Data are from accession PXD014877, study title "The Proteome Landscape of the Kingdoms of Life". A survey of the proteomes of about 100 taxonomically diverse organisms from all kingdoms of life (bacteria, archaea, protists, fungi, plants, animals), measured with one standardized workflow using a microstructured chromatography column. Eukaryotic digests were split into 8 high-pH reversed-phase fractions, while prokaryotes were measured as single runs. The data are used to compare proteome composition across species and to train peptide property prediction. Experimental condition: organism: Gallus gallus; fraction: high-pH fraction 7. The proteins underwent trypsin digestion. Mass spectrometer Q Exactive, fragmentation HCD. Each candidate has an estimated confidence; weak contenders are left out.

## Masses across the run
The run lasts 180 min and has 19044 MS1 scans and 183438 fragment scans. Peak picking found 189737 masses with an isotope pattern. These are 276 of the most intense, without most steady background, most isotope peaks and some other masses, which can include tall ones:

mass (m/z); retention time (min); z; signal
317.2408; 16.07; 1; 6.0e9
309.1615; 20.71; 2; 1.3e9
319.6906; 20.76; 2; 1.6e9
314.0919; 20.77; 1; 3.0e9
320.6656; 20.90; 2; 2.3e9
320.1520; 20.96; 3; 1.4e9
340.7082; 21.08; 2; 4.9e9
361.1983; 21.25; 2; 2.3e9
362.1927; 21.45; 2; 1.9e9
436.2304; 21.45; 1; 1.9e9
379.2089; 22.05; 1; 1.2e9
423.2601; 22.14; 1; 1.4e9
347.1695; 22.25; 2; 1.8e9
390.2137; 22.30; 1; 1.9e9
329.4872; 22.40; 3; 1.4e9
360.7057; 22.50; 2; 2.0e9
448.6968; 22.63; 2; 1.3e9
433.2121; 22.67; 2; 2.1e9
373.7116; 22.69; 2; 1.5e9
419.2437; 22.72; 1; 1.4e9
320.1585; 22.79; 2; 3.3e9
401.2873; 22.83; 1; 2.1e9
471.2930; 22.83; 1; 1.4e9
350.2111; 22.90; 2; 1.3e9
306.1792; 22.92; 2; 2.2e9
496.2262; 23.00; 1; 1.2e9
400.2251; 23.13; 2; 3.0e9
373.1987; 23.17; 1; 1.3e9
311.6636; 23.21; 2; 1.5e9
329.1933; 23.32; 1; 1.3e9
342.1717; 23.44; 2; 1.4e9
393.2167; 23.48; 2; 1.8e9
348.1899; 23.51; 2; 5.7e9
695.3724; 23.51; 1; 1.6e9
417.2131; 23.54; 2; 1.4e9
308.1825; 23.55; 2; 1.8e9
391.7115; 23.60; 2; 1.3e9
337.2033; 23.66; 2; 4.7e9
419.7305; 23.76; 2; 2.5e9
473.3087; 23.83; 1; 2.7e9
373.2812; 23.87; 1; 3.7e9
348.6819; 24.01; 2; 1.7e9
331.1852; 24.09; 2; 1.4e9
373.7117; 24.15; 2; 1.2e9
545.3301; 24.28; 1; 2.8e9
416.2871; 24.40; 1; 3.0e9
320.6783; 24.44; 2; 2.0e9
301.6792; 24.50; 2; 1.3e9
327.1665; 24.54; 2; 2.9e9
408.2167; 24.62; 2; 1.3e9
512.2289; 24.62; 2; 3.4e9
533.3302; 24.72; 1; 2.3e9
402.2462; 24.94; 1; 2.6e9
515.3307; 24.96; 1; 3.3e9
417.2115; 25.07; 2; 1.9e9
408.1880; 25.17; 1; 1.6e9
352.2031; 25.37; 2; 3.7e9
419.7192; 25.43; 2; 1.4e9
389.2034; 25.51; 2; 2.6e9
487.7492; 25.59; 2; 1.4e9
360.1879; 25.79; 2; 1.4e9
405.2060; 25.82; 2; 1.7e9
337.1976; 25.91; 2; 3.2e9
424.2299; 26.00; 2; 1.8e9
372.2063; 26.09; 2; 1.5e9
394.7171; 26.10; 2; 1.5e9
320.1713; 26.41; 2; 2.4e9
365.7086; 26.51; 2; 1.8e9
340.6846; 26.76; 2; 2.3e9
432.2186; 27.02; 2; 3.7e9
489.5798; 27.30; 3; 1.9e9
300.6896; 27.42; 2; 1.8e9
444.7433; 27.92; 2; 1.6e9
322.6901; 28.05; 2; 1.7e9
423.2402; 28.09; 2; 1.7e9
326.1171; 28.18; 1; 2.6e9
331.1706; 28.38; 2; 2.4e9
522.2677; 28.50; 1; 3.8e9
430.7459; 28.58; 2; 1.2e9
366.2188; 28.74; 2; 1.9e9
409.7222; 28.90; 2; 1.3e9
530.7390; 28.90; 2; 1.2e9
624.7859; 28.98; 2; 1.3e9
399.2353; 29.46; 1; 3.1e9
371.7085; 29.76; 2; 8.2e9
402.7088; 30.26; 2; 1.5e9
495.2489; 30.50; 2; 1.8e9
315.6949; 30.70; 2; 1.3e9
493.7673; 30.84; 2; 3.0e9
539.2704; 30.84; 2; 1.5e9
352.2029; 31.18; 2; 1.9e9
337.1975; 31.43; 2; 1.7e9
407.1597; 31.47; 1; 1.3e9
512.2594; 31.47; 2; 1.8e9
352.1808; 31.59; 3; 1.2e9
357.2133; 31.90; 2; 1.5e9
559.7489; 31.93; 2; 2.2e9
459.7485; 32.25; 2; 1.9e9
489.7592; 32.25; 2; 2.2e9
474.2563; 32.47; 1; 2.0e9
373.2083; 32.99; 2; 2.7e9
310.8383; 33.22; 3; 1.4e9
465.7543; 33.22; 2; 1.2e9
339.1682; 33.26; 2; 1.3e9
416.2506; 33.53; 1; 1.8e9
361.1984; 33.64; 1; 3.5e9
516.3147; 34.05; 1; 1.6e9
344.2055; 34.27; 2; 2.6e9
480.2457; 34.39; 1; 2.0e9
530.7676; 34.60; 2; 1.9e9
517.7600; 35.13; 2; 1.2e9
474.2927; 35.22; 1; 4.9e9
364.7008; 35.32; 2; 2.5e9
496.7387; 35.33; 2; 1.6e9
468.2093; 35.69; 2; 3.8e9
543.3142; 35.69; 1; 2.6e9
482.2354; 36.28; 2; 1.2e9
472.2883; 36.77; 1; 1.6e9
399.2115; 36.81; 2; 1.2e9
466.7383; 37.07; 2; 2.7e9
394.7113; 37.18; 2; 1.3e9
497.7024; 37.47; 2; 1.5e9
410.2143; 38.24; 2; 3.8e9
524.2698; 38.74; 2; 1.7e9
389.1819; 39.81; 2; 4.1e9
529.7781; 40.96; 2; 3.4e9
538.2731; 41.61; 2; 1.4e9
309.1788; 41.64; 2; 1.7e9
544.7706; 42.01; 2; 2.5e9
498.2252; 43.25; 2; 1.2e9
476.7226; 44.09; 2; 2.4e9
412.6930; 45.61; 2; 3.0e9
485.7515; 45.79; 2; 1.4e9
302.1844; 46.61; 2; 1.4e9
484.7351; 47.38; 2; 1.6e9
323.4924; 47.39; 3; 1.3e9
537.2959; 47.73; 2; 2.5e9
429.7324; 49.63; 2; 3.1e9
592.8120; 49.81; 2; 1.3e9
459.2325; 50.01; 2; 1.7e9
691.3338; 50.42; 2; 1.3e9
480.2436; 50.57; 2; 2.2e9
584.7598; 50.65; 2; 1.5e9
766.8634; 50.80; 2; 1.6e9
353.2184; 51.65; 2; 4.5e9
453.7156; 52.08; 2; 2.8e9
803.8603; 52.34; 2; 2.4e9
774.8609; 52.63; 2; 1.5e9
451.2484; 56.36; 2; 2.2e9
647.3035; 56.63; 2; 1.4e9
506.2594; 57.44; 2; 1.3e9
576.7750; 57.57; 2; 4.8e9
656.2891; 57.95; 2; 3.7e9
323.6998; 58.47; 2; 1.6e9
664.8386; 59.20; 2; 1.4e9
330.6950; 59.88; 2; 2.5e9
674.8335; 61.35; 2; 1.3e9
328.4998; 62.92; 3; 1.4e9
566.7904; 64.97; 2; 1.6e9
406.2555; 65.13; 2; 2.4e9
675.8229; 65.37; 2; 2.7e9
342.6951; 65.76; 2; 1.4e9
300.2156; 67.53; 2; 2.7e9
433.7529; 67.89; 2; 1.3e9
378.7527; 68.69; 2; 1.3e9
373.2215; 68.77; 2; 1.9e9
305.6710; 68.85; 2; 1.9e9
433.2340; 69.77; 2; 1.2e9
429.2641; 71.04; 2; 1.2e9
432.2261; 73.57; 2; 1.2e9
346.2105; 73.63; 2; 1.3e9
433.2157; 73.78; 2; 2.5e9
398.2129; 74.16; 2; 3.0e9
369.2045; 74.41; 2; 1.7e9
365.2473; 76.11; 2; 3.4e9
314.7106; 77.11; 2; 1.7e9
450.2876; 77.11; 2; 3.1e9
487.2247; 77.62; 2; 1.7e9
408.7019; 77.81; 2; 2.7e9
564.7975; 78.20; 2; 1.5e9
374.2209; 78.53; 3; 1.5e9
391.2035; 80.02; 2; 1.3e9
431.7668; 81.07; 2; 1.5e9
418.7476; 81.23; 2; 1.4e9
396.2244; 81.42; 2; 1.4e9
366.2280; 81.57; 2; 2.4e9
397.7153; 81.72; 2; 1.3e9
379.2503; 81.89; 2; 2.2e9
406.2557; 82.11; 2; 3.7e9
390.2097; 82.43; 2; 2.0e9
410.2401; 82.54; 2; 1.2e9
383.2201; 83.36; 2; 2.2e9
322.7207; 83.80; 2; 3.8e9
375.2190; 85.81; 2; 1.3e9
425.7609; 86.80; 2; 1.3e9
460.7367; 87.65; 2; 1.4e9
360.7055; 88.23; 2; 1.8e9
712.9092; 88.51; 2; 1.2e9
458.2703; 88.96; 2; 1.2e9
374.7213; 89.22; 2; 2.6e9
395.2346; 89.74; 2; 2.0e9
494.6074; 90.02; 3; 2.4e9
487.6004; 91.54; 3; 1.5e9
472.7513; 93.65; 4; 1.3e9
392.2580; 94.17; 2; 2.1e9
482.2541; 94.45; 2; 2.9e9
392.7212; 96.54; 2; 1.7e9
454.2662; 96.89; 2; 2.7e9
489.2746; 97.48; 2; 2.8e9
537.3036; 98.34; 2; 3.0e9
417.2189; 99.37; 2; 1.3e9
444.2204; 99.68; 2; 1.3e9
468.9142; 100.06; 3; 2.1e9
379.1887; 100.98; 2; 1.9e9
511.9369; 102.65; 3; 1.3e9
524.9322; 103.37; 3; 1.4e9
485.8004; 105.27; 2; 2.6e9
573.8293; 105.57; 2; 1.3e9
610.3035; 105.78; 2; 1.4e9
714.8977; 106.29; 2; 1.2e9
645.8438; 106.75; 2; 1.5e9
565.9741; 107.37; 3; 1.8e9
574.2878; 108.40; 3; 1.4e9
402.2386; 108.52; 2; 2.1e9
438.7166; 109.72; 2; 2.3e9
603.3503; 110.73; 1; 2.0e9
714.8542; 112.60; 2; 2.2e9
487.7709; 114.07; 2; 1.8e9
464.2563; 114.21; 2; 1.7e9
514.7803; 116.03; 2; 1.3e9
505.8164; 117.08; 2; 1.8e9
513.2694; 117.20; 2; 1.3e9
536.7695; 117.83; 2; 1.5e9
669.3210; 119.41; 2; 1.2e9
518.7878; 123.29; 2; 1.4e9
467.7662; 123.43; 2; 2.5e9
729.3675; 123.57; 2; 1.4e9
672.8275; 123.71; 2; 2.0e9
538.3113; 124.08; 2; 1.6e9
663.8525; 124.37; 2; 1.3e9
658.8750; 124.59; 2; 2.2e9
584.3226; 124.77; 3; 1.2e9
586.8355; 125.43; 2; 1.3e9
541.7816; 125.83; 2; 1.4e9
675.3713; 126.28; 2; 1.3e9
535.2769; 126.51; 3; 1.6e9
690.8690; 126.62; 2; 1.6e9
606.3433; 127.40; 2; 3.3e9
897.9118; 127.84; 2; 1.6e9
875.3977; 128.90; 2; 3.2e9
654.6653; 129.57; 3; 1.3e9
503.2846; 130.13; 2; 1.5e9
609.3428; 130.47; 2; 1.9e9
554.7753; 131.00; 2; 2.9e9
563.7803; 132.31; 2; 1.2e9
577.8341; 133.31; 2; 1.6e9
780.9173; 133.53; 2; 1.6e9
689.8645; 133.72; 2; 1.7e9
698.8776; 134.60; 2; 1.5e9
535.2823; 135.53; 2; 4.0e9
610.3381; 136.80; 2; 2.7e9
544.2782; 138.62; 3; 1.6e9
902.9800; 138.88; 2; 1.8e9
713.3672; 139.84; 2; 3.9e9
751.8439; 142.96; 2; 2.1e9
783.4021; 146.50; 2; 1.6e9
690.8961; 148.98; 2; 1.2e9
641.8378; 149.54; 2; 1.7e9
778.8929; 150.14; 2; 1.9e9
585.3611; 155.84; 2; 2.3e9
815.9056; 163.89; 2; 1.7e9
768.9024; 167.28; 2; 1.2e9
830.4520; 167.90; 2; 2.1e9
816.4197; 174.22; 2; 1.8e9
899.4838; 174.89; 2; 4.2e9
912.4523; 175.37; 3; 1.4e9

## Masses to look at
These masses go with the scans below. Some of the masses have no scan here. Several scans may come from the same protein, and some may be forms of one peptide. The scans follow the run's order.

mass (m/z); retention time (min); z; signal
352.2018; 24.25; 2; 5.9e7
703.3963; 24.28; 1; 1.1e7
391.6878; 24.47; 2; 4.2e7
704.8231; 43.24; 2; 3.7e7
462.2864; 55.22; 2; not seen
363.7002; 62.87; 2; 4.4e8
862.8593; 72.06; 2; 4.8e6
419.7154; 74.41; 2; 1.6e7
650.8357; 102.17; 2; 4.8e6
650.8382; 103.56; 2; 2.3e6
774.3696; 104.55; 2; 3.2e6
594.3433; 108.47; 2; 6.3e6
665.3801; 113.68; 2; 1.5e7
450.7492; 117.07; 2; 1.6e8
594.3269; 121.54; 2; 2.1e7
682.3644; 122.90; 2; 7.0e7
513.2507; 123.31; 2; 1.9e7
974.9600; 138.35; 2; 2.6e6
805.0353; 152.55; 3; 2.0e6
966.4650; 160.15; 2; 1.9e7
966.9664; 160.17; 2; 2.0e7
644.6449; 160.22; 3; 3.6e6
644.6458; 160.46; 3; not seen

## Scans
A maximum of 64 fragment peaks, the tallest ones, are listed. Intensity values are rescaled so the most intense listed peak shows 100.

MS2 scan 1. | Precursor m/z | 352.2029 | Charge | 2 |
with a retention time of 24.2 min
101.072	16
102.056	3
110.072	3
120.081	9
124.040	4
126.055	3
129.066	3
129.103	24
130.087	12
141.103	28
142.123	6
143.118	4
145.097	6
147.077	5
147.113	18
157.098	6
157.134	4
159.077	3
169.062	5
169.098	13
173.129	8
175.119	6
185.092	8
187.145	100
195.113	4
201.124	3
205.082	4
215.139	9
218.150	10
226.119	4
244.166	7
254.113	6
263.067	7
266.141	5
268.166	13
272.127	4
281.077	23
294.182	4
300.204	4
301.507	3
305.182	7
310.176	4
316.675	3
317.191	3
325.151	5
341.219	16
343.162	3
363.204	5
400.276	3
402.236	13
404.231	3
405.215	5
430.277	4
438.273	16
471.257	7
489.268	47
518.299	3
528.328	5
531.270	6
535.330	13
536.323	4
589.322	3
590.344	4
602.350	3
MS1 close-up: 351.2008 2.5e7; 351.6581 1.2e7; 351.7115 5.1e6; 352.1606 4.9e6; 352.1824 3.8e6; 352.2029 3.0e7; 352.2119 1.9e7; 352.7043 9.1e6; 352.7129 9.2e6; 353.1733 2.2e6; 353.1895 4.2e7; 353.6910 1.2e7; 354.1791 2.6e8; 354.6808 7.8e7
First choice: TISPSAK [0.99]
Protein: Alpha-N-acetylgalactosaminidase (NAGA, Q90744)
Identified fragments: 129.103: y1-H2O, 130.087: y1-NH3, 147.113: y1, 187.145: a2, 201.124: y2-NH3, 215.139: b2, 218.150: y2, 254.113: SPS-H2O internal, 272.127: SPS internal, 305.182: y3, 343.162: SPSA internal, 402.236: y4, 471.257: y5-H2O, 489.268: y5, 602.350: y6

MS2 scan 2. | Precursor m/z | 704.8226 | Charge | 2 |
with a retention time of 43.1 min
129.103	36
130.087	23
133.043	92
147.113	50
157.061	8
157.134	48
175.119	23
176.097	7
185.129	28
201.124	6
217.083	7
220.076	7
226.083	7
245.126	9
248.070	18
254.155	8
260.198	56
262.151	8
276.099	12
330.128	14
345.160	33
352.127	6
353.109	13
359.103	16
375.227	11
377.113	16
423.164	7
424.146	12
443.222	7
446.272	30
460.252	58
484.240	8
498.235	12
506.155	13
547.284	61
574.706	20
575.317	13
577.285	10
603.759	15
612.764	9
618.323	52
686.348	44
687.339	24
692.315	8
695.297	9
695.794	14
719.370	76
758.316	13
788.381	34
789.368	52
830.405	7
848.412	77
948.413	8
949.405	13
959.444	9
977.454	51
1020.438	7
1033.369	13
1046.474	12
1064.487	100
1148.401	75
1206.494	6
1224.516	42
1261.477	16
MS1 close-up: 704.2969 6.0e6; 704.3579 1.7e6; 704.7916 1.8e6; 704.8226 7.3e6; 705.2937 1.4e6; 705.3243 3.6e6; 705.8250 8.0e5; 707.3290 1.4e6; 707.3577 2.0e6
First choice: ALC[Carbamidomethyl]SEETASPTSR [0.99]
Protein: Nuclear FMR1 interacting protein 2 (NUFIP2, A0A8V1AEP6)
Identified fragments: 133.043: Imm-C(cam), 157.134: a2, 175.119: y1, 185.129: b2, 217.083: SE internal, 220.076: C[Carbamidomethyl]S-CO internal, 245.126: y2-NH3, 248.070: C[Carbamidomethyl]S internal, 262.151: y2, 345.160: b3, 359.103: C[Carbamidomethyl]SE-H2O internal, 377.113: C[Carbamidomethyl]SE internal, 443.222: y4-NH3, 460.252: y4, 506.155: C[Carbamidomethyl]SEE internal, 547.284: y5, 603.759: y11-H2O^2+, 612.764: y11^2+, 618.323: y6, 719.370: y7, 830.405: y8-H2O, 848.412: y8, 959.444: y9-H2O, 977.454: y9, 1046.474: y10-H2O, 1064.487: y10, 1224.516: y11

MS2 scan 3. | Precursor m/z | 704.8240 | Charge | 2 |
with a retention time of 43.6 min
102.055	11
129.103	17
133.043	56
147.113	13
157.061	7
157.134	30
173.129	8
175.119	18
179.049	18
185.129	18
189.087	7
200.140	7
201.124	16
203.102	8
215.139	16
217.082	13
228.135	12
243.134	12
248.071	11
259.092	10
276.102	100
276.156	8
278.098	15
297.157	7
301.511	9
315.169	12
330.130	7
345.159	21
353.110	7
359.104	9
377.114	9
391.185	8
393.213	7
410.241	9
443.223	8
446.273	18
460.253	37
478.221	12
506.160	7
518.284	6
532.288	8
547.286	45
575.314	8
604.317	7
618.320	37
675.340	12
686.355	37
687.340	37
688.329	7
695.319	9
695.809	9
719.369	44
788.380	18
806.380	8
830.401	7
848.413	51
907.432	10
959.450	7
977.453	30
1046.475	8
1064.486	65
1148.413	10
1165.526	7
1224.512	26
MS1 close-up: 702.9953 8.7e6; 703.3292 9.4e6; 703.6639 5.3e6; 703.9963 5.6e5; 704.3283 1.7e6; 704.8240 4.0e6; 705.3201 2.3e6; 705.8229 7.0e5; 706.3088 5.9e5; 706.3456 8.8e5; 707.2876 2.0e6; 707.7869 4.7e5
Same precursor as scan 2. The peaks in common include that scan's y4, y5, y6, y7, y8, y9, y10 and y11.
First choice: ALC[Carbamidomethyl]SEETASPTSR [0.99]
Protein: Nuclear FMR1 interacting protein 2 (NUFIP2, A0A8V1AEP6)
Identified fragments: 102.055: Imm-E, 133.043: Imm-C(cam), 157.134: a2, 175.119: y1, 185.129: b2, 189.087: TS internal, 217.082: SE internal, 248.071: C[Carbamidomethyl]S internal, 259.092: EE internal, 345.159: b3, 359.104: C[Carbamidomethyl]SE-H2O internal, 377.114: C[Carbamidomethyl]SE internal, 443.223: y4-NH3, 460.253: y4, 547.286: y5, 618.320: y6, 719.369: y7, 830.401: y8-H2O, 848.413: y8, 959.450: y9-H2O, 977.453: y9, 1046.475: y10-H2O, 1064.486: y10, 1224.512: y11

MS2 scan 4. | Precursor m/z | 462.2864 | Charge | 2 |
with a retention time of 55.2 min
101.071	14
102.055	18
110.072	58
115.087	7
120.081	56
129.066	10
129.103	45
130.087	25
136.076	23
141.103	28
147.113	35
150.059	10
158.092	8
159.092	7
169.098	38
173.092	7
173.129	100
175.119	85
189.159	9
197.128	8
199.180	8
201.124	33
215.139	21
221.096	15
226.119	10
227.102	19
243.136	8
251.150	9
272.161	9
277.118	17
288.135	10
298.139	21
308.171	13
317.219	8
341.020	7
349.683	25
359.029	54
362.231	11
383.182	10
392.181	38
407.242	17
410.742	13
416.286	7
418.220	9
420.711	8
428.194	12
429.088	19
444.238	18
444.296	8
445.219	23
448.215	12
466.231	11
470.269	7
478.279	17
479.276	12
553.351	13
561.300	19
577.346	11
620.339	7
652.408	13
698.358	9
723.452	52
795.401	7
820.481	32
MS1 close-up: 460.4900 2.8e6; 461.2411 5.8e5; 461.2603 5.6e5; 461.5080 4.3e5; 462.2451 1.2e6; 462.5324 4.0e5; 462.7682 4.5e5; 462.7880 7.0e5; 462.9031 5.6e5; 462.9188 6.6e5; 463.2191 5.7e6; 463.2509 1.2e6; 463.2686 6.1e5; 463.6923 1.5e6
First choice: TVAVHVAVK [0.99]
Protein: ASCH domain-containing protein (A0A8V0YHB0)
Identified fragments: 110.072: Imm-H, 129.103: y1-H2O, 130.087: y1-NH3, 147.113: y1, 173.129: a2, 201.124: b2, 272.161: b3, 308.171: AVH internal, 317.219: y3, 362.231: y7^2+, 407.242: VAVH internal, 416.286: y4, 553.351: y5, 652.408: y6, 723.452: y7

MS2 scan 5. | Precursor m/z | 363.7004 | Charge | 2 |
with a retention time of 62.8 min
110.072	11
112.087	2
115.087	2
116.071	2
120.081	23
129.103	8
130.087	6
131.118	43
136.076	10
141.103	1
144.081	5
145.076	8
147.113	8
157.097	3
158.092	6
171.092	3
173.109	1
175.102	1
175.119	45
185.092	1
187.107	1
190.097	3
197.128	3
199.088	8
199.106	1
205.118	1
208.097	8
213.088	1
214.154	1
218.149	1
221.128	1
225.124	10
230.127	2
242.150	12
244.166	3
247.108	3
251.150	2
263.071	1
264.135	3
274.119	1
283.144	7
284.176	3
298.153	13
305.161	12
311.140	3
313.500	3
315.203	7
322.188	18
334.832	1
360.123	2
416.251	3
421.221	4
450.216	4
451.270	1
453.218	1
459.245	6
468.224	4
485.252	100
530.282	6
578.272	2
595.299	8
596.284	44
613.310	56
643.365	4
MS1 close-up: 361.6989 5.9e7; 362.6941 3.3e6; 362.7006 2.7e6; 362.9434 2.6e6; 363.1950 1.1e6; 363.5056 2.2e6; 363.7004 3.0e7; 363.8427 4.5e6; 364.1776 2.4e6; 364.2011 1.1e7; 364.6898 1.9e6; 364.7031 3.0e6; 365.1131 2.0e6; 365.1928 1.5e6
First choice: unknown

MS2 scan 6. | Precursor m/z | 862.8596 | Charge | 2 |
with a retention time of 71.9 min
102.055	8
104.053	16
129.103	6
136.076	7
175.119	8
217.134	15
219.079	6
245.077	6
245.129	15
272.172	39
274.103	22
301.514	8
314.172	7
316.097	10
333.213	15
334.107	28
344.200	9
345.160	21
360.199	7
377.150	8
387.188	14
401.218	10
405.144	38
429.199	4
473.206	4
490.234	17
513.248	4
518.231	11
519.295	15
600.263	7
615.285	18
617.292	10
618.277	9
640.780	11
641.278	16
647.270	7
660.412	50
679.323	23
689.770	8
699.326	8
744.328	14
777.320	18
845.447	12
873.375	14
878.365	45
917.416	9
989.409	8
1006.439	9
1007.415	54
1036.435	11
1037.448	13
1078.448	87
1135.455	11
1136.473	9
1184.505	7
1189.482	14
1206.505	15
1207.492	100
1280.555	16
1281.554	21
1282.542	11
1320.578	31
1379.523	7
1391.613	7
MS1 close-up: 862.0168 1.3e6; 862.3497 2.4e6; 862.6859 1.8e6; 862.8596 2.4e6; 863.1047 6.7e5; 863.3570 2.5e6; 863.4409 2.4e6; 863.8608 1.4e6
First choice: MSDALEAETC[Carbamidomethyl]SEEPR [0.99]
Protein: Inositol polyphosphate-5-phosphatase F (INPP5F, A0A8V0X5H9)
Identified fragments: 102.055: Imm-E, 104.053: Imm-M, 175.119: y1, 219.079: b2, 272.172: y2, 274.103: SDA internal, 314.172: ALE internal, 316.097: b3-H2O, 334.107: b3, 377.150: a4, 387.188: SDAL internal, 401.218: y3, 405.144: b4, 429.199: DALE internal, 490.234: a5, 518.231: b5, 600.263: y5-NH3, 617.292: y5, 647.270: b6, 777.320: y6, 878.365: y7, 989.409: y8-H2O, 1007.415: y8, 1078.448: y9, 1189.482: y10-H2O, 1207.492: y10, 1320.578: y11, 1391.613: y12

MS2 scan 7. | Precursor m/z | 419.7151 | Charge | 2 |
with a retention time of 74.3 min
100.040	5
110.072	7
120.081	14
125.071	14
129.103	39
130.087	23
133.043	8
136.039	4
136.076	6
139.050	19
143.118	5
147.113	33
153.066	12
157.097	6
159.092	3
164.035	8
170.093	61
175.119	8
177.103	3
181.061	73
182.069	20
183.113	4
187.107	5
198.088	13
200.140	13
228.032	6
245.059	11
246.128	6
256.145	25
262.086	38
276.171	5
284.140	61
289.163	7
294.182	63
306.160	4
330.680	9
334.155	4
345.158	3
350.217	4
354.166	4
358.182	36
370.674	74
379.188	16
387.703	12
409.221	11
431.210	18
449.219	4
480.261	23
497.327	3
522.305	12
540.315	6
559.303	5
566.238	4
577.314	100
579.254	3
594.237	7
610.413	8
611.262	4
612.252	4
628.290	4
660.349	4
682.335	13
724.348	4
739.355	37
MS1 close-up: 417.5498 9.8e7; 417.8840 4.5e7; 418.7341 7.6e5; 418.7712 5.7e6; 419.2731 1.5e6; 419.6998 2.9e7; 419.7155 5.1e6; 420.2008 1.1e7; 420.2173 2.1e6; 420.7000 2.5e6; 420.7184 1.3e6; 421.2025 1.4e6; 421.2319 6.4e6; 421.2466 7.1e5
First choice: VGC[Carbamidomethyl]LSFR [0.90]
Protein: ASCH domain-containing protein (A0A8V0YHB0)
Identified fragments: 120.081: Imm-F, 129.103: a2, 133.043: Imm-C(cam), 157.097: b2, 175.119: y1, 409.221: y3, 522.305: y4, 682.335: y5, 739.355: y6

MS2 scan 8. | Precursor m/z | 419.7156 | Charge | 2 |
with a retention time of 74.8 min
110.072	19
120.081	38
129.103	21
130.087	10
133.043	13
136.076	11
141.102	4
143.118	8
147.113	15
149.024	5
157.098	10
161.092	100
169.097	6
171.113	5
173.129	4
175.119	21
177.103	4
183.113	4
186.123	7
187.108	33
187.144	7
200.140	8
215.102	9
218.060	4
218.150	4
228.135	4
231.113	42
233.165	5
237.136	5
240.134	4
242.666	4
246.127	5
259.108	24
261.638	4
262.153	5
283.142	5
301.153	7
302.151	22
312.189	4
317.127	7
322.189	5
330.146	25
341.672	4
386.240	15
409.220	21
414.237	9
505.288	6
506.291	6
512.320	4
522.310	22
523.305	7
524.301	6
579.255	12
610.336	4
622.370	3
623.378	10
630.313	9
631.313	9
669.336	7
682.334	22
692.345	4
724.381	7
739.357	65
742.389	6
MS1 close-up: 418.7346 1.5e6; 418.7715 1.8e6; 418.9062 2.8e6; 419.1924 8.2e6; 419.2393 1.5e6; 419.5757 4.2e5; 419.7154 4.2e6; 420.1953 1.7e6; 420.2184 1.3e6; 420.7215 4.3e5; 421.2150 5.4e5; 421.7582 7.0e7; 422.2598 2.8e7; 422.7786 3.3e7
Same precursor as scan 7. The peaks in common include that scan's b2, y1, y3, y4, y5 and y6.
First choice: VGC[Carbamidomethyl]LSFR [0.99]
Protein: ASCH domain-containing protein (A0A8V0YHB0)
Identified fragments: 120.081: Imm-F, 129.103: a2, 133.043: Imm-C(cam), 157.098: b2, 175.119: y1, 317.127: b3, 322.189: y2, 341.672: y5^2+, 409.220: y3, 522.310: y4, 682.334: y5, 739.357: y6

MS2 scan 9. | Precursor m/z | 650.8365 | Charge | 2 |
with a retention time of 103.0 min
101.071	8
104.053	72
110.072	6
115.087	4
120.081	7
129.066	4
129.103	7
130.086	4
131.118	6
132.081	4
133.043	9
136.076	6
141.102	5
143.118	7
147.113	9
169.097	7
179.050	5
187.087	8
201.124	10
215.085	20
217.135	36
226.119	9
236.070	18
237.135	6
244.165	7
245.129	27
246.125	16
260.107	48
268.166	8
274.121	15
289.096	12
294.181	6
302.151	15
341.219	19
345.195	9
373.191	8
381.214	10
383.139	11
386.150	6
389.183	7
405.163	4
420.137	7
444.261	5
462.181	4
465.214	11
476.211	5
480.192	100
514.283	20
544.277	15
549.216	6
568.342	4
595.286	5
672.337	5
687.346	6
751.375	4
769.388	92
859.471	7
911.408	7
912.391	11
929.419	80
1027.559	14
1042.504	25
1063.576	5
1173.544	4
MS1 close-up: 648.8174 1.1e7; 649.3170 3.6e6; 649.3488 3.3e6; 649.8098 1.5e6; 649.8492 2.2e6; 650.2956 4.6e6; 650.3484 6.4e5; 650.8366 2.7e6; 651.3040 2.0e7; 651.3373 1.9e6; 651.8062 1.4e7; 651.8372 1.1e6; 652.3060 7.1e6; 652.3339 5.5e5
First choice: SWPAYQGGLPPK [0.80]
Protein: Alpha-N-acetylgalactosaminidase (NAGA, Q90744), if the peptide is right
Identified fragments: 101.071: Imm-Q, 129.103: y1-H2O, 130.086: y1-NH3, 136.076: Imm-Y, 147.113: y1, 244.165: y2, 246.125: a2, 274.121: b2, 341.219: y3, 514.283: y10^2+, 568.342: y6, 859.471: y8, 1027.559: y10

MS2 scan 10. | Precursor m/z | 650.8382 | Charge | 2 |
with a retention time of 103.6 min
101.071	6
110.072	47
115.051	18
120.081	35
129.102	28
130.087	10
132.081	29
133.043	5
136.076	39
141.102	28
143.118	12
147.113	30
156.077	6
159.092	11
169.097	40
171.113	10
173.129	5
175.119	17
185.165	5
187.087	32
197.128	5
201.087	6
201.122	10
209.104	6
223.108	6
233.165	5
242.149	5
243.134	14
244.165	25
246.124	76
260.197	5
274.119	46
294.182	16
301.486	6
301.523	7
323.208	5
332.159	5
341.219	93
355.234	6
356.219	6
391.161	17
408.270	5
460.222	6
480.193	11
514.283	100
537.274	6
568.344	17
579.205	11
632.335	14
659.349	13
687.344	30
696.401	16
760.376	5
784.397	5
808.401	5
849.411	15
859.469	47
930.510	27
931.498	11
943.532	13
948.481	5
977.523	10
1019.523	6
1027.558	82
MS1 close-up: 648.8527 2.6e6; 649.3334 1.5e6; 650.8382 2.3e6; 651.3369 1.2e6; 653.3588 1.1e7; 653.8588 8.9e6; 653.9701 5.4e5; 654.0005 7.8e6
First choice: SWPAYQGGLPPK [0.99]
Protein: Alpha-N-acetylgalactosaminidase (NAGA, Q90744)
Identified fragments: 101.071: Imm-Q, 115.051: GG internal, 129.102: y1-H2O, 130.087: y1-NH3, 136.076: Imm-Y, 141.102: PA-CO internal, 143.118: GL-CO internal, 147.113: y1, 159.092: Imm-W, 169.097: PA internal, 171.113: GL internal, 244.165: y2, 246.124: a2, 274.119: b2, 323.208: y3-H2O, 332.159: PAY internal, 341.219: y3, 460.222: PAYQ internal, 514.283: y10^2+, 568.344: y6, 696.401: y7, 859.469: y8, 930.510: y9, 1027.558: y10

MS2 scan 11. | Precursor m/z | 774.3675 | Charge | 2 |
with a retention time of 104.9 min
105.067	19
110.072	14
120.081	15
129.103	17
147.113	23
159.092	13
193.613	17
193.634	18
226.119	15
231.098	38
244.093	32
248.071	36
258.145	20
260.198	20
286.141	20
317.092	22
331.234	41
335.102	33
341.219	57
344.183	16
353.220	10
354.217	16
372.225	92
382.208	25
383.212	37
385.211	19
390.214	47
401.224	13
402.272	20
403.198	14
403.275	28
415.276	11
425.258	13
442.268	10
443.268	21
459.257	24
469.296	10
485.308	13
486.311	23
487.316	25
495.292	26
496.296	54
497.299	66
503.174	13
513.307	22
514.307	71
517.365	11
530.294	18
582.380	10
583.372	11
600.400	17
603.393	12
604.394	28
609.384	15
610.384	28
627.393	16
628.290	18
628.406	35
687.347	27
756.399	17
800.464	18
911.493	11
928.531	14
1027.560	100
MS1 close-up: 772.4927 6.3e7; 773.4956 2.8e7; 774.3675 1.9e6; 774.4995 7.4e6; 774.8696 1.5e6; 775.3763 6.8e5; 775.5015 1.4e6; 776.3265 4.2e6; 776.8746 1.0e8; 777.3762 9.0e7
Against scan 10, this peptide measures about 247.06 Da heavier. Shared peaks include scan 10's y1, y3 and y10.
First choice: SC[Carbamidomethyl]SWPAYQGGLPPK [0.60]
Protein: Alpha-N-acetylgalactosaminidase (NAGA, Q90744), if the peptide is right
Identified fragments: 129.103: y1-H2O, 147.113: y1, 159.092: Imm-W, 248.071: b2, 317.092: b3-H2O, 335.102: b3, 341.219: y3, 503.174: b4-H2O, 1027.560: y10

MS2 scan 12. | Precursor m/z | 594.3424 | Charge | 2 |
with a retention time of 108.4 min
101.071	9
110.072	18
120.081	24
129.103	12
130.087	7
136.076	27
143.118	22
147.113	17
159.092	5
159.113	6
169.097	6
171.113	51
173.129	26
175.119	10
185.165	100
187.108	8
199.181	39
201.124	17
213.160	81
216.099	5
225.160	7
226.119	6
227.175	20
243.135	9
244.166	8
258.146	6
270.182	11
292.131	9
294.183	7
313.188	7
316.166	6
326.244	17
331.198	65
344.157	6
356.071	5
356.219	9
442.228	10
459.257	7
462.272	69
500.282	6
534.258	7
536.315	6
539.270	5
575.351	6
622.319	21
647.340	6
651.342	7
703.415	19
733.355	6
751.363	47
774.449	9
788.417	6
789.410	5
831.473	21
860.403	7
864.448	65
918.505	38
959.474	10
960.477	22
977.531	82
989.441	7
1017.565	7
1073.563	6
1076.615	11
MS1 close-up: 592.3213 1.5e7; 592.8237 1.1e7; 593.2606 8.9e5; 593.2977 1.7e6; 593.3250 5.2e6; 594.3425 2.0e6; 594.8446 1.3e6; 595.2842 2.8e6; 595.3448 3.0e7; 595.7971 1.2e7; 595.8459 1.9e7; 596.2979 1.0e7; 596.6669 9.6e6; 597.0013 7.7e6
First choice: VAVSGAGAIPAFK [0.99]
Protein: Glutathione peroxidase (GPX7, A0A8V1A541)
Identified fragments: 120.081: Imm-F, 129.103: y1-H2O, 130.087: y1-NH3, 143.118: a2, 147.113: y1, 171.113: b2, 216.099: SGA internal, 258.146: AVS internal, 270.182: b3, 294.183: y2, 313.188: AGAI internal, 316.166: PAF internal, 462.272: y4, 500.282: y11-H2O^2+, 575.351: y5, 703.415: y7, 774.449: y8, 831.473: y9, 918.505: y10, 1017.565: y11

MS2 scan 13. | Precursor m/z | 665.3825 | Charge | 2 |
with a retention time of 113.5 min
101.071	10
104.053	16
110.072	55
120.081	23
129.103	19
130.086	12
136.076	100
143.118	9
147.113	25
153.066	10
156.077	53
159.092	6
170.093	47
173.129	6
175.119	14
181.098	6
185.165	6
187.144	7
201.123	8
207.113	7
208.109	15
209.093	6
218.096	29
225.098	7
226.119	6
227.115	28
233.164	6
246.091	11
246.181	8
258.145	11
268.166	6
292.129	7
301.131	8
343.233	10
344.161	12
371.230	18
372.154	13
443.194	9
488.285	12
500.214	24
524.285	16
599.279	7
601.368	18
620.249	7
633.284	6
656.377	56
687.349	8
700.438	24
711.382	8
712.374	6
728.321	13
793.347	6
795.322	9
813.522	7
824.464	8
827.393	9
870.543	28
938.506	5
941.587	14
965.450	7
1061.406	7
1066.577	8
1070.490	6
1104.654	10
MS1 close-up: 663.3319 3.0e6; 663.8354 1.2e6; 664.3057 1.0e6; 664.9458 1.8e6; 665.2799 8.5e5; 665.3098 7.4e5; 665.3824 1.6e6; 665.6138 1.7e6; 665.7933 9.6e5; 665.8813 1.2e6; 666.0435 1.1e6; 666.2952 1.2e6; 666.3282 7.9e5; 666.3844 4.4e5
First choice: QPYAGLVLNQVK [0.99]
Protein: ASCH domain-containing protein (A0A8V0YHB0)
Identified fragments: 101.071: a1, 129.103: y1-H2O, 130.086: y1-NH3, 136.076: Imm-Y, 147.113: y1, 208.109: b2-H2O, 209.093: b2-NH3, 226.119: b2, 246.181: y2, 292.129: YAG internal, 372.154: b3-NH3, 443.194: b4-NH3, 488.285: y4, 500.214: b5-NH3, 601.368: y5, 656.377: prec-H2O^2+, 700.438: y6, 711.382: b7-H2O, 712.374: b7-NH3, 813.522: y7, 824.464: b8-H2O, 870.543: y8, 938.506: b9-H2O, 941.587: y9, 1066.577: b10-H2O, 1104.654: y10

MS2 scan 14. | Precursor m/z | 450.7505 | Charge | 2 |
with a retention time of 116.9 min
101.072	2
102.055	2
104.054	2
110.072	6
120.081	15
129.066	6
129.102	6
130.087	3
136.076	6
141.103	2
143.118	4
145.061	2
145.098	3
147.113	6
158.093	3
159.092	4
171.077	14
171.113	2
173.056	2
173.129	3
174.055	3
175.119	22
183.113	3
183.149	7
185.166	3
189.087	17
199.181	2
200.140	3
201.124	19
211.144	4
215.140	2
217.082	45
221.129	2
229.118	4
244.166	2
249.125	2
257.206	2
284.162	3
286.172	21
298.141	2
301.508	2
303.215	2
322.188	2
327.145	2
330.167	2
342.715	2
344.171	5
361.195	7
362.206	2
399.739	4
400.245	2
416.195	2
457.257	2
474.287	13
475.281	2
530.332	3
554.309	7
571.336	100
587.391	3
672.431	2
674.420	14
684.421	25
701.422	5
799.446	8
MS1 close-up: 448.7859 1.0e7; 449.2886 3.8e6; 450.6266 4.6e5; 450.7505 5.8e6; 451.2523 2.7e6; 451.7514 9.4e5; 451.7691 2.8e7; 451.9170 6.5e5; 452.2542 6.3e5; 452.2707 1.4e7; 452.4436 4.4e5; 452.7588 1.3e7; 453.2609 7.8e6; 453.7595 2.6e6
First choice: TDLPLWR [0.99]
Protein: Inositol polyphosphate-5-phosphatase F (INPP5F, A0A8V0X5H9)
Identified fragments: 158.093: y1-NH3, 159.092: Imm-W, 175.119: y1, 183.149: LP-CO internal, 189.087: a2, 201.124: DL-CO internal, 211.144: LP internal, 217.082: b2, 229.118: DL internal, 286.172: y4^2+, 330.167: b3, 342.715: y5^2+, 344.171: y2-NH3, 361.195: y2, 457.257: y3-NH3, 474.287: y3, 554.309: y4-NH3, 571.336: y4, 684.421: y5, 799.446: y6

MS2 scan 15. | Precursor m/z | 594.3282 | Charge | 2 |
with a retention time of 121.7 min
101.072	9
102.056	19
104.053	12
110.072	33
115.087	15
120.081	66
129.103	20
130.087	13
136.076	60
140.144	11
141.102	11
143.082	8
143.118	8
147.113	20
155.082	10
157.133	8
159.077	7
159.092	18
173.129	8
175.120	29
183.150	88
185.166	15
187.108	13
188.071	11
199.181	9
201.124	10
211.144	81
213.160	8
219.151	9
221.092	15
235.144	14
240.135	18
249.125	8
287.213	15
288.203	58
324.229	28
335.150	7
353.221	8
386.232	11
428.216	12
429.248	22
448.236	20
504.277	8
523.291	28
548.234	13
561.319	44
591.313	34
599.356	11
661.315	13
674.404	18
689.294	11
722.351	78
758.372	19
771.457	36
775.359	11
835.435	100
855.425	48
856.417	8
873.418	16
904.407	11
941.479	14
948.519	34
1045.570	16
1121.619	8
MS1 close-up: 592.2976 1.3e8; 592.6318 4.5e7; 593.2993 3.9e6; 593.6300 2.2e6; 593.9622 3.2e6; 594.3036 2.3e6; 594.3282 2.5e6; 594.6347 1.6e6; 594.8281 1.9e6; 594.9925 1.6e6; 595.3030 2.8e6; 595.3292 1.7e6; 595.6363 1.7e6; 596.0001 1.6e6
First choice: AAPLLMSTDLR [0.99]
Protein: Alpha-N-acetylgalactosaminidase (NAGA, Q90744)
Identified fragments: 104.053: Imm-M, 115.087: a2, 143.082: b2, 175.120: y1, 240.135: b3, 288.203: y2, 324.229: PLL internal, 353.221: b4, 504.277: y4, 523.291: y9^2+, 591.313: y5, 722.351: y6, 835.435: y7, 948.519: y8, 1045.570: y9

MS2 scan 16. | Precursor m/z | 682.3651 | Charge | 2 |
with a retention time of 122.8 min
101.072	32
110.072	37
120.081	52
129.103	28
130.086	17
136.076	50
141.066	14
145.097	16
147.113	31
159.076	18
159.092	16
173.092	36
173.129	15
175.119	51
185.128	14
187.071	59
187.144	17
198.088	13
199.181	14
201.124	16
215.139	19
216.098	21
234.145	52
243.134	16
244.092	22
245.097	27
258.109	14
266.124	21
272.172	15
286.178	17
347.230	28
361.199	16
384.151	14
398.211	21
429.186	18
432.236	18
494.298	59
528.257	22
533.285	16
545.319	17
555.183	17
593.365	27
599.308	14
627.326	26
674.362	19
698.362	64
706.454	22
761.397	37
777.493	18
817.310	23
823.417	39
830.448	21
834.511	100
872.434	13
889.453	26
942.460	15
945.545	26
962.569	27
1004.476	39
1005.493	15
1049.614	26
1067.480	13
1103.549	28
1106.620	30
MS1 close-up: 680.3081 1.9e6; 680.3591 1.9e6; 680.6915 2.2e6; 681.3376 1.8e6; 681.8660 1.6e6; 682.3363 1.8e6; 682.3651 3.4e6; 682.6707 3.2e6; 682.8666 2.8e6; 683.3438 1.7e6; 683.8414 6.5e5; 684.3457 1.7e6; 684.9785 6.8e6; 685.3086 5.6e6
First choice: ADAGSQGALVFLSK [0.99]
Protein: Nuclear FMR1 interacting protein 2 (NUFIP2, A0A8V1AEP6)
Identified fragments: 101.072: Imm-Q, 120.081: Imm-F, 129.103: y1-H2O, 130.086: y1-NH3, 147.113: y1, 159.076: a2, 187.071: b2, 198.088: AGS-H2O internal, 216.098: AGS internal, 234.145: y2, 244.092: DAG internal, 258.109: b3, 347.230: y3, 384.151: b5-H2O, 494.298: y4, 593.365: y5, 706.454: y6, 777.493: y7, 834.511: y8, 945.545: y9-NH3, 962.569: y9, 1106.620: y11

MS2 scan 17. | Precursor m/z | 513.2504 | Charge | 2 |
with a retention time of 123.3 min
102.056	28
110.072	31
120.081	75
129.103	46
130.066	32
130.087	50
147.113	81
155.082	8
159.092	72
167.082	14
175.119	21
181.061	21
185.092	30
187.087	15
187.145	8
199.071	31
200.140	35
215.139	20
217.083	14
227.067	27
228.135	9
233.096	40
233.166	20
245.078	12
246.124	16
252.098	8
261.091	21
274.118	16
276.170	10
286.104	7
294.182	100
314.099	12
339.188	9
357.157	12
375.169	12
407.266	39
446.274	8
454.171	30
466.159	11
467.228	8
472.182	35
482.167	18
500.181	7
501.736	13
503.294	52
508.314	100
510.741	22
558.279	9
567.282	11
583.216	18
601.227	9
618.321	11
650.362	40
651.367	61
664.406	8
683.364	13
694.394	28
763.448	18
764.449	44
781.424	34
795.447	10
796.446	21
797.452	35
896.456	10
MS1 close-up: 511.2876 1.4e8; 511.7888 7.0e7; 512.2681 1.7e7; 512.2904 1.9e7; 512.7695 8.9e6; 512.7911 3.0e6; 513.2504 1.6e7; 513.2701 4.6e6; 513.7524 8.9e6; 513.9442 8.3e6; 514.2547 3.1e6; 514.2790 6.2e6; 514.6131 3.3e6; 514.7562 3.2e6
First choice: EDSWTLFK [0.99]
Protein: Nuclear FMR1 interacting protein 2 (NUFIP2, A0A8V1AEP6)
Identified fragments: 102.056: a1, 120.081: Imm-F, 129.103: y1-H2O, 130.087: y1-NH3, 147.113: y1, 159.092: Imm-W, 187.145: TL-CO internal, 215.139: TL internal, 217.083: a2, 227.067: b2-H2O, 245.078: b2, 246.124: SW-CO internal, 274.118: SW internal, 276.170: y2-H2O, 294.182: y2, 314.099: b3-H2O, 339.188: y5-NH3^2+, 357.157: SWT-H2O internal, 375.169: SWT internal, 407.266: y3, 500.181: b4-H2O, 508.314: y4, 601.227: b5-H2O, 694.394: y5, 781.424: y6, 896.456: y7

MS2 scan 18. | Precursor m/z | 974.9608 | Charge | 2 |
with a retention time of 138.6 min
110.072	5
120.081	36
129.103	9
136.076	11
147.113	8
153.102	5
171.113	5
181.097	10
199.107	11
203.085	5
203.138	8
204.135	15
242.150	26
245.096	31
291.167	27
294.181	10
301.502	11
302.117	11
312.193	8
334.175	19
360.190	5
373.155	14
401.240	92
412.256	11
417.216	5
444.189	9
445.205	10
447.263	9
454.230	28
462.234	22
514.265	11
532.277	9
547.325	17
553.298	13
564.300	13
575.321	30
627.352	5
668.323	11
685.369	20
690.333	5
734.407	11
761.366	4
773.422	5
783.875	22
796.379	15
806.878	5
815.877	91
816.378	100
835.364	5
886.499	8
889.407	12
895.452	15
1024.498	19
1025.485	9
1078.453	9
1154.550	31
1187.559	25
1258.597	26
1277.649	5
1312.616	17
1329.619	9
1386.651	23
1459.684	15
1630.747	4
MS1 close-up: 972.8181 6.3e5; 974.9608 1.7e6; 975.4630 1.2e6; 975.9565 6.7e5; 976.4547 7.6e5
First choice: LGFPM[Oxidation]GAAYEVQDVYSGK with an M+1 precursor [0.99]
Protein: Alpha-N-acetylgalactosaminidase (NAGA, Q90744)
Identified fragments: 120.081: Imm-F, 129.103: y1-H2O, 136.076: Imm-Y, 147.113: y1, 153.102: b2-H2O, 171.113: b2, 204.135: y2, 291.167: y3, 302.117: PM[Oxidation]G internal, 373.155: PM[Oxidation]GA internal, 444.189: PM[Oxidation]GAA internal, 454.230: y4, 553.298: y5, 668.323: y6, 690.333: b7, 761.366: b8, 783.875: y15-CH4SO^2+, 796.379: y7, 815.877: y15^2+, 816.378: y15^2+ 13C, 889.407: y16^2+, 895.452: y8, 1024.498: y9, 1187.559: y10, 1258.597: y11, 1312.616: y12-NH3, 1386.651: y13, 1630.747: y15

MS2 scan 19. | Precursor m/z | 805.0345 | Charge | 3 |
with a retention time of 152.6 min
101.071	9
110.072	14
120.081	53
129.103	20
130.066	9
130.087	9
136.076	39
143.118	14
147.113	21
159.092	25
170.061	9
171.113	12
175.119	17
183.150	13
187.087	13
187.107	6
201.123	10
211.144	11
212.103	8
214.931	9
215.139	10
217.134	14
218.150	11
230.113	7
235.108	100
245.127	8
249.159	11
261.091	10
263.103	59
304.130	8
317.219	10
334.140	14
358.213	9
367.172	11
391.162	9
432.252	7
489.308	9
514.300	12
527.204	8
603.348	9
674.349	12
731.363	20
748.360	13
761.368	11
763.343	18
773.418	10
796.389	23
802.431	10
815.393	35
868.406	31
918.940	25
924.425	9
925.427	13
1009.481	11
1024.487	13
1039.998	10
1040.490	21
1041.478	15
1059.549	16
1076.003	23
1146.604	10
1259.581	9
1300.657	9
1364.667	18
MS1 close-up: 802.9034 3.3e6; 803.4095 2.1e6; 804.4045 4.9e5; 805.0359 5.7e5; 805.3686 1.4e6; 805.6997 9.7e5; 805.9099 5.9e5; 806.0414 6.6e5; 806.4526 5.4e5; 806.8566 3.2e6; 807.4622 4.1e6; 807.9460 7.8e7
First choice: DFAGWTPLHEAC[Carbamidomethyl]NVGYYDVAK [0.99]
Protein: Ankyrin repeat domain-containing protein 12 (ANKRD12, Q6UB98, Homo sapiens)
Identified fragments: 110.072: Imm-H, 120.081: Imm-F, 129.103: y1-H2O, 130.087: y1-NH3, 136.076: Imm-Y, 143.118: VA-CO internal, 147.113: y1, 159.092: Imm-W, 171.113: VA internal, 183.150: PL-CO internal, 201.123: y2-NH3, 211.144: PL internal, 218.150: y2, 235.108: a2, 263.103: b2, 317.219: y3, 334.140: b3, 391.162: b4, 432.252: y4, 763.343: y13^2+, 815.393: y7, 868.406: y15^2+, 918.940: y16^2+, 1040.490: y18^2+, 1076.003: y19^2+, 1259.581: y11

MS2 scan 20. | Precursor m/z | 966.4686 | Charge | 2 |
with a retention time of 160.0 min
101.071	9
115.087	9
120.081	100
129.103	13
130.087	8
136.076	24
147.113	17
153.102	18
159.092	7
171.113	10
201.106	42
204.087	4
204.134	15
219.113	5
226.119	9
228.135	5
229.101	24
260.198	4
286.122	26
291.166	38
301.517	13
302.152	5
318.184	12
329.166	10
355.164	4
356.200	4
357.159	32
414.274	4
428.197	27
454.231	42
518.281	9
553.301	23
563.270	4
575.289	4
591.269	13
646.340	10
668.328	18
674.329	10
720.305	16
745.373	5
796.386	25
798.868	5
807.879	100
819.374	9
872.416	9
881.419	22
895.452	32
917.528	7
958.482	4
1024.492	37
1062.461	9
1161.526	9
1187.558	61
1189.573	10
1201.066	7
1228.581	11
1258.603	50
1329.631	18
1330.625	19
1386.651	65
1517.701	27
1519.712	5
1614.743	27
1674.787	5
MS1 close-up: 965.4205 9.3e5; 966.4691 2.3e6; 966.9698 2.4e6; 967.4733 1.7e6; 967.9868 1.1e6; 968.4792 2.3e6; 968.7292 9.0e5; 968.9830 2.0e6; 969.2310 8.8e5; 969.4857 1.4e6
First choice: LGFPMGAAYEVQDVYSGK [0.99]
Protein: Alpha-N-acetylgalactosaminidase (NAGA, Q90744)
Identified fragments: 101.071: Imm-Q, 120.081: Imm-F, 129.103: y1-H2O, 130.087: y1-NH3, 136.076: Imm-Y, 147.113: y1, 153.102: b2-H2O, 171.113: b2, 201.106: PM-CO internal, 204.134: y2, 228.135: VQ internal, 229.101: PM internal, 286.122: PMG internal, 291.166: y3, 302.152: GFP internal, 318.184: b3, 357.159: PMGA internal, 428.197: PMGAA internal, 454.231: y4, 553.301: y5, 646.340: a7, 668.328: y6, 674.329: b7, 745.373: b8, 796.386: y7, 798.868: y15-H2O^2+, 807.879: y15^2+, 872.416: y16-H2O^2+, 881.419: y16^2+, 895.452: y8, 1024.492: y9, 1187.558: y10, 1258.603: y11, 1329.631: y12, 1330.625: y12 13C, 1386.651: y13, 1517.701: y14, 1614.743: y15

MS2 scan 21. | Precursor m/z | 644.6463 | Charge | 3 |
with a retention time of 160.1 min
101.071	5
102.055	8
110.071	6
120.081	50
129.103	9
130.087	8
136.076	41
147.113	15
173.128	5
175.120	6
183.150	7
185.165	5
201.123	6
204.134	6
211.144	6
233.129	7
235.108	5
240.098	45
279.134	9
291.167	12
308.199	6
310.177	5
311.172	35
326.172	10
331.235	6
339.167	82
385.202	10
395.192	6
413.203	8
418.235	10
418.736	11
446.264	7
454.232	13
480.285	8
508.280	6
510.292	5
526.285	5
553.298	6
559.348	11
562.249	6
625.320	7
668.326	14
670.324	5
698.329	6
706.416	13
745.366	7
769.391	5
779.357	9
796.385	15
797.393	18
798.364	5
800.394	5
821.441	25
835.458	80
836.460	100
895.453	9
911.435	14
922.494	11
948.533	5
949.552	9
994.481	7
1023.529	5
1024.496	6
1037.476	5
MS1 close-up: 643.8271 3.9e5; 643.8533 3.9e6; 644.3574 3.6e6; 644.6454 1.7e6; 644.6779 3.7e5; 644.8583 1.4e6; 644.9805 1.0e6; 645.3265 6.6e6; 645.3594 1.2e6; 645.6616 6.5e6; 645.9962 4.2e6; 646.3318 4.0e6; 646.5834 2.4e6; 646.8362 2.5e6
Same neutral mass as scan 20, in a different charge state and at about the same time. Recurring here: scan 20's y2, y3, y4, y5, y6, y7, y8 and y9.
First choice: LGFPMGAAYEVQDVYSGK [0.99]
Protein: Alpha-N-acetylgalactosaminidase (NAGA, Q90744)
Identified fragments: 101.071: Imm-Q, 102.055: Imm-E, 120.081: Imm-F, 129.103: y1-H2O, 130.087: y1-NH3, 136.076: Imm-Y, 147.113: y1, 204.134: y2, 291.167: y3, 454.232: y4, 553.298: y5, 668.326: y6, 745.366: b8, 779.357: y7-NH3, 796.385: y7, 895.453: y8, 1024.496: y9, 1037.476: b10

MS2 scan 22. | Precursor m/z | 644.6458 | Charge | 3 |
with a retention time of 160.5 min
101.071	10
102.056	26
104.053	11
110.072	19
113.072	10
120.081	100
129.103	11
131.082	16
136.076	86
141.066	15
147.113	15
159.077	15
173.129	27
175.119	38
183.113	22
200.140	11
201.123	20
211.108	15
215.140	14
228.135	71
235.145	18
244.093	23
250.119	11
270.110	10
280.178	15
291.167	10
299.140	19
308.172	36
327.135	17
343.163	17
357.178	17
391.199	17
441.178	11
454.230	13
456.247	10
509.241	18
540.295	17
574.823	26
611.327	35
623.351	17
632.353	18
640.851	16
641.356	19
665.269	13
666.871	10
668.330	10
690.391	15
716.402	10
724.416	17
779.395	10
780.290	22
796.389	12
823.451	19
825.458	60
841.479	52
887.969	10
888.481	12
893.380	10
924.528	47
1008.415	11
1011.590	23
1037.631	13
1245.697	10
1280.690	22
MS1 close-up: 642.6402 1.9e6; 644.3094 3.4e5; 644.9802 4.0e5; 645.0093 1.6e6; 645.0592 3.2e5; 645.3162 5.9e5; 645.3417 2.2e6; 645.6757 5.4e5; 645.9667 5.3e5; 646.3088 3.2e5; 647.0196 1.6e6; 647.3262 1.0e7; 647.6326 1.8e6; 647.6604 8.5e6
Same precursor as scan 21 and at about the same time. Shared peaks include that scan's y1, y3, y4, y6 and y7.
First choice: LGFPMGAAYEVQDVYSGK [0.90]
Protein: Alpha-N-acetylgalactosaminidase (NAGA, Q90744)
Identified fragments: 101.071: Imm-Q, 102.056: Imm-E, 104.053: Imm-M, 120.081: Imm-F, 129.103: y1-H2O, 136.076: Imm-Y, 147.113: y1, 291.167: y3, 454.230: y4, 668.330: y6, 796.389: y7
Further peaks fit a co-eluting peptide: LNYYVGGEIVTIAHLDR, 3+, precursor 645.01. Ions: 175.119: y1, 228.135: b2, 391.199: b3, 611.327: y5, 724.416: y6, 825.458: y7, 924.528: y8

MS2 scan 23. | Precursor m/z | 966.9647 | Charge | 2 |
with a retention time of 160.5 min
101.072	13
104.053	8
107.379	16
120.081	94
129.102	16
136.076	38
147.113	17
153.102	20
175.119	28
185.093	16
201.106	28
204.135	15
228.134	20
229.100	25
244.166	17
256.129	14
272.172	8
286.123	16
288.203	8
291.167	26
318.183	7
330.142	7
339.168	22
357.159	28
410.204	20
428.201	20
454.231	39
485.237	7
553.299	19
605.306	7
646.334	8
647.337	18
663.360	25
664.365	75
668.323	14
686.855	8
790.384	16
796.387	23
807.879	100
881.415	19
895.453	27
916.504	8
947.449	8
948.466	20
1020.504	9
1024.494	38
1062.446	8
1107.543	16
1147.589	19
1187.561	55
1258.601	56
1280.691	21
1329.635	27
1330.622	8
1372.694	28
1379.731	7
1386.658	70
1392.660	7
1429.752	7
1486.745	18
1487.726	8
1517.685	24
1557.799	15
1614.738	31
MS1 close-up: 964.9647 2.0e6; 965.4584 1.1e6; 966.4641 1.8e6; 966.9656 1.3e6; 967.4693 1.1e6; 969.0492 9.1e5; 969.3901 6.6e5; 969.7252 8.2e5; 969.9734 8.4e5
First choice: LGFPMGAAYEVQDVYSGK with an M+1 precursor [0.99]
Protein: Alpha-N-acetylgalactosaminidase (NAGA, Q90744)
Identified fragments: 101.072: Imm-Q, 104.053: Imm-M, 120.081: Imm-F, 129.102: y1-H2O, 136.076: Imm-Y, 147.113: y1, 153.102: b2-H2O, 201.106: PM-CO internal, 204.135: y2, 228.134: VQ internal, 229.100: PM internal, 286.123: PMG internal, 291.167: y3, 318.183: b3, 357.159: PMGA internal, 428.201: PMGAA internal, 454.231: y4, 553.299: y5, 668.323: y6, 796.387: y7, 807.879: y15^2+, 881.415: y16^2+, 895.453: y8, 1024.494: y9, 1187.561: y10, 1258.601: y11, 1329.635: y12, 1386.658: y13, 1517.685: y14, 1614.738: y15

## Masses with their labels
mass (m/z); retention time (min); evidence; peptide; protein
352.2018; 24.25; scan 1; TISPSAK; NAGA
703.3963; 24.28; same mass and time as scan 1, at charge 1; TISPSAK; NAGA
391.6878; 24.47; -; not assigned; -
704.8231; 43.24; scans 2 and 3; ALC[Carbamidomethyl]SEETASPTSR; NUFIP2
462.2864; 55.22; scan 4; TVAVHVAVK; ASCH domain-containing protein (A0A8V0YHB0)
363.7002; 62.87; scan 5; not assigned; -
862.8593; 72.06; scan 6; MSDALEAETC[Carbamidomethyl]SEEPR; INPP5F
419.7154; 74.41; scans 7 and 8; VGC[Carbamidomethyl]LSFR; ASCH domain-containing protein (A0A8V0YHB0)
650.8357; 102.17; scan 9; SWPAYQGGLPPK (uncertain); NAGA, if the peptide is right
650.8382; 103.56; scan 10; SWPAYQGGLPPK; NAGA
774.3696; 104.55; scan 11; SC[Carbamidomethyl]SWPAYQGGLPPK (uncertain); NAGA, if the peptide is right
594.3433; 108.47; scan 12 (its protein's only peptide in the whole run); VAVSGAGAIPAFK; GPX7 (rests on one peptide)
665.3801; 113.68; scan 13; QPYAGLVLNQVK; ASCH domain-containing protein (A0A8V0YHB0)
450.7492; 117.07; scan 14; TDLPLWR; INPP5F
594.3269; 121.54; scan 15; AAPLLMSTDLR; NAGA
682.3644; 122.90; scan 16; ADAGSQGALVFLSK; NUFIP2
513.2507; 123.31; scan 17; EDSWTLFK; NUFIP2
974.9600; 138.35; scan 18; LGFPM[Oxidation]GAAYEVQDVYSGK with an M+1 precursor; NAGA
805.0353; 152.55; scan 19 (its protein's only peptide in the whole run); DFAGWTPLHEAC[Carbamidomethyl]NVGYYDVAK; ANKRD12 (rests on one peptide)
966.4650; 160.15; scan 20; LGFPMGAAYEVQDVYSGK; NAGA
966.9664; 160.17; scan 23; LGFPMGAAYEVQDVYSGK with an M+1 precursor; NAGA
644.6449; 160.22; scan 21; LGFPMGAAYEVQDVYSGK; NAGA
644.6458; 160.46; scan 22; LGFPMGAAYEVQDVYSGK; NAGA

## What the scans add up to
- Scans 1, 10, 15, 18, 20, 21, 22 and 23: 4 peptides of Alpha-N-acetylgalactosaminidase (NAGA, Q90744). These scans cover residues 172-183, 261-278 and 342-359 of its 405 residues. Scans 9 and 11 may belong here too.
- Scans 2, 3, 16 and 17: 3 peptides of Nuclear FMR1 interacting protein 2 (NUFIP2, A0A8V1AEP6). These scans cover residues 78-90, 300-307 and 572-585 of its 661 residues.
- Scans 4, 7, 8 and 13: 3 peptides of ASCH domain-containing protein (A0A8V0YHB0). These scans cover residues 7-25 and 42-50 of its 196 residues.
- Scans 6 and 14: 2 peptides of Inositol polyphosphate-5-phosphatase F (INPP5F, A0A8V0X5H9). These scans cover residues 197-203 and 972-986 of its 1132 residues.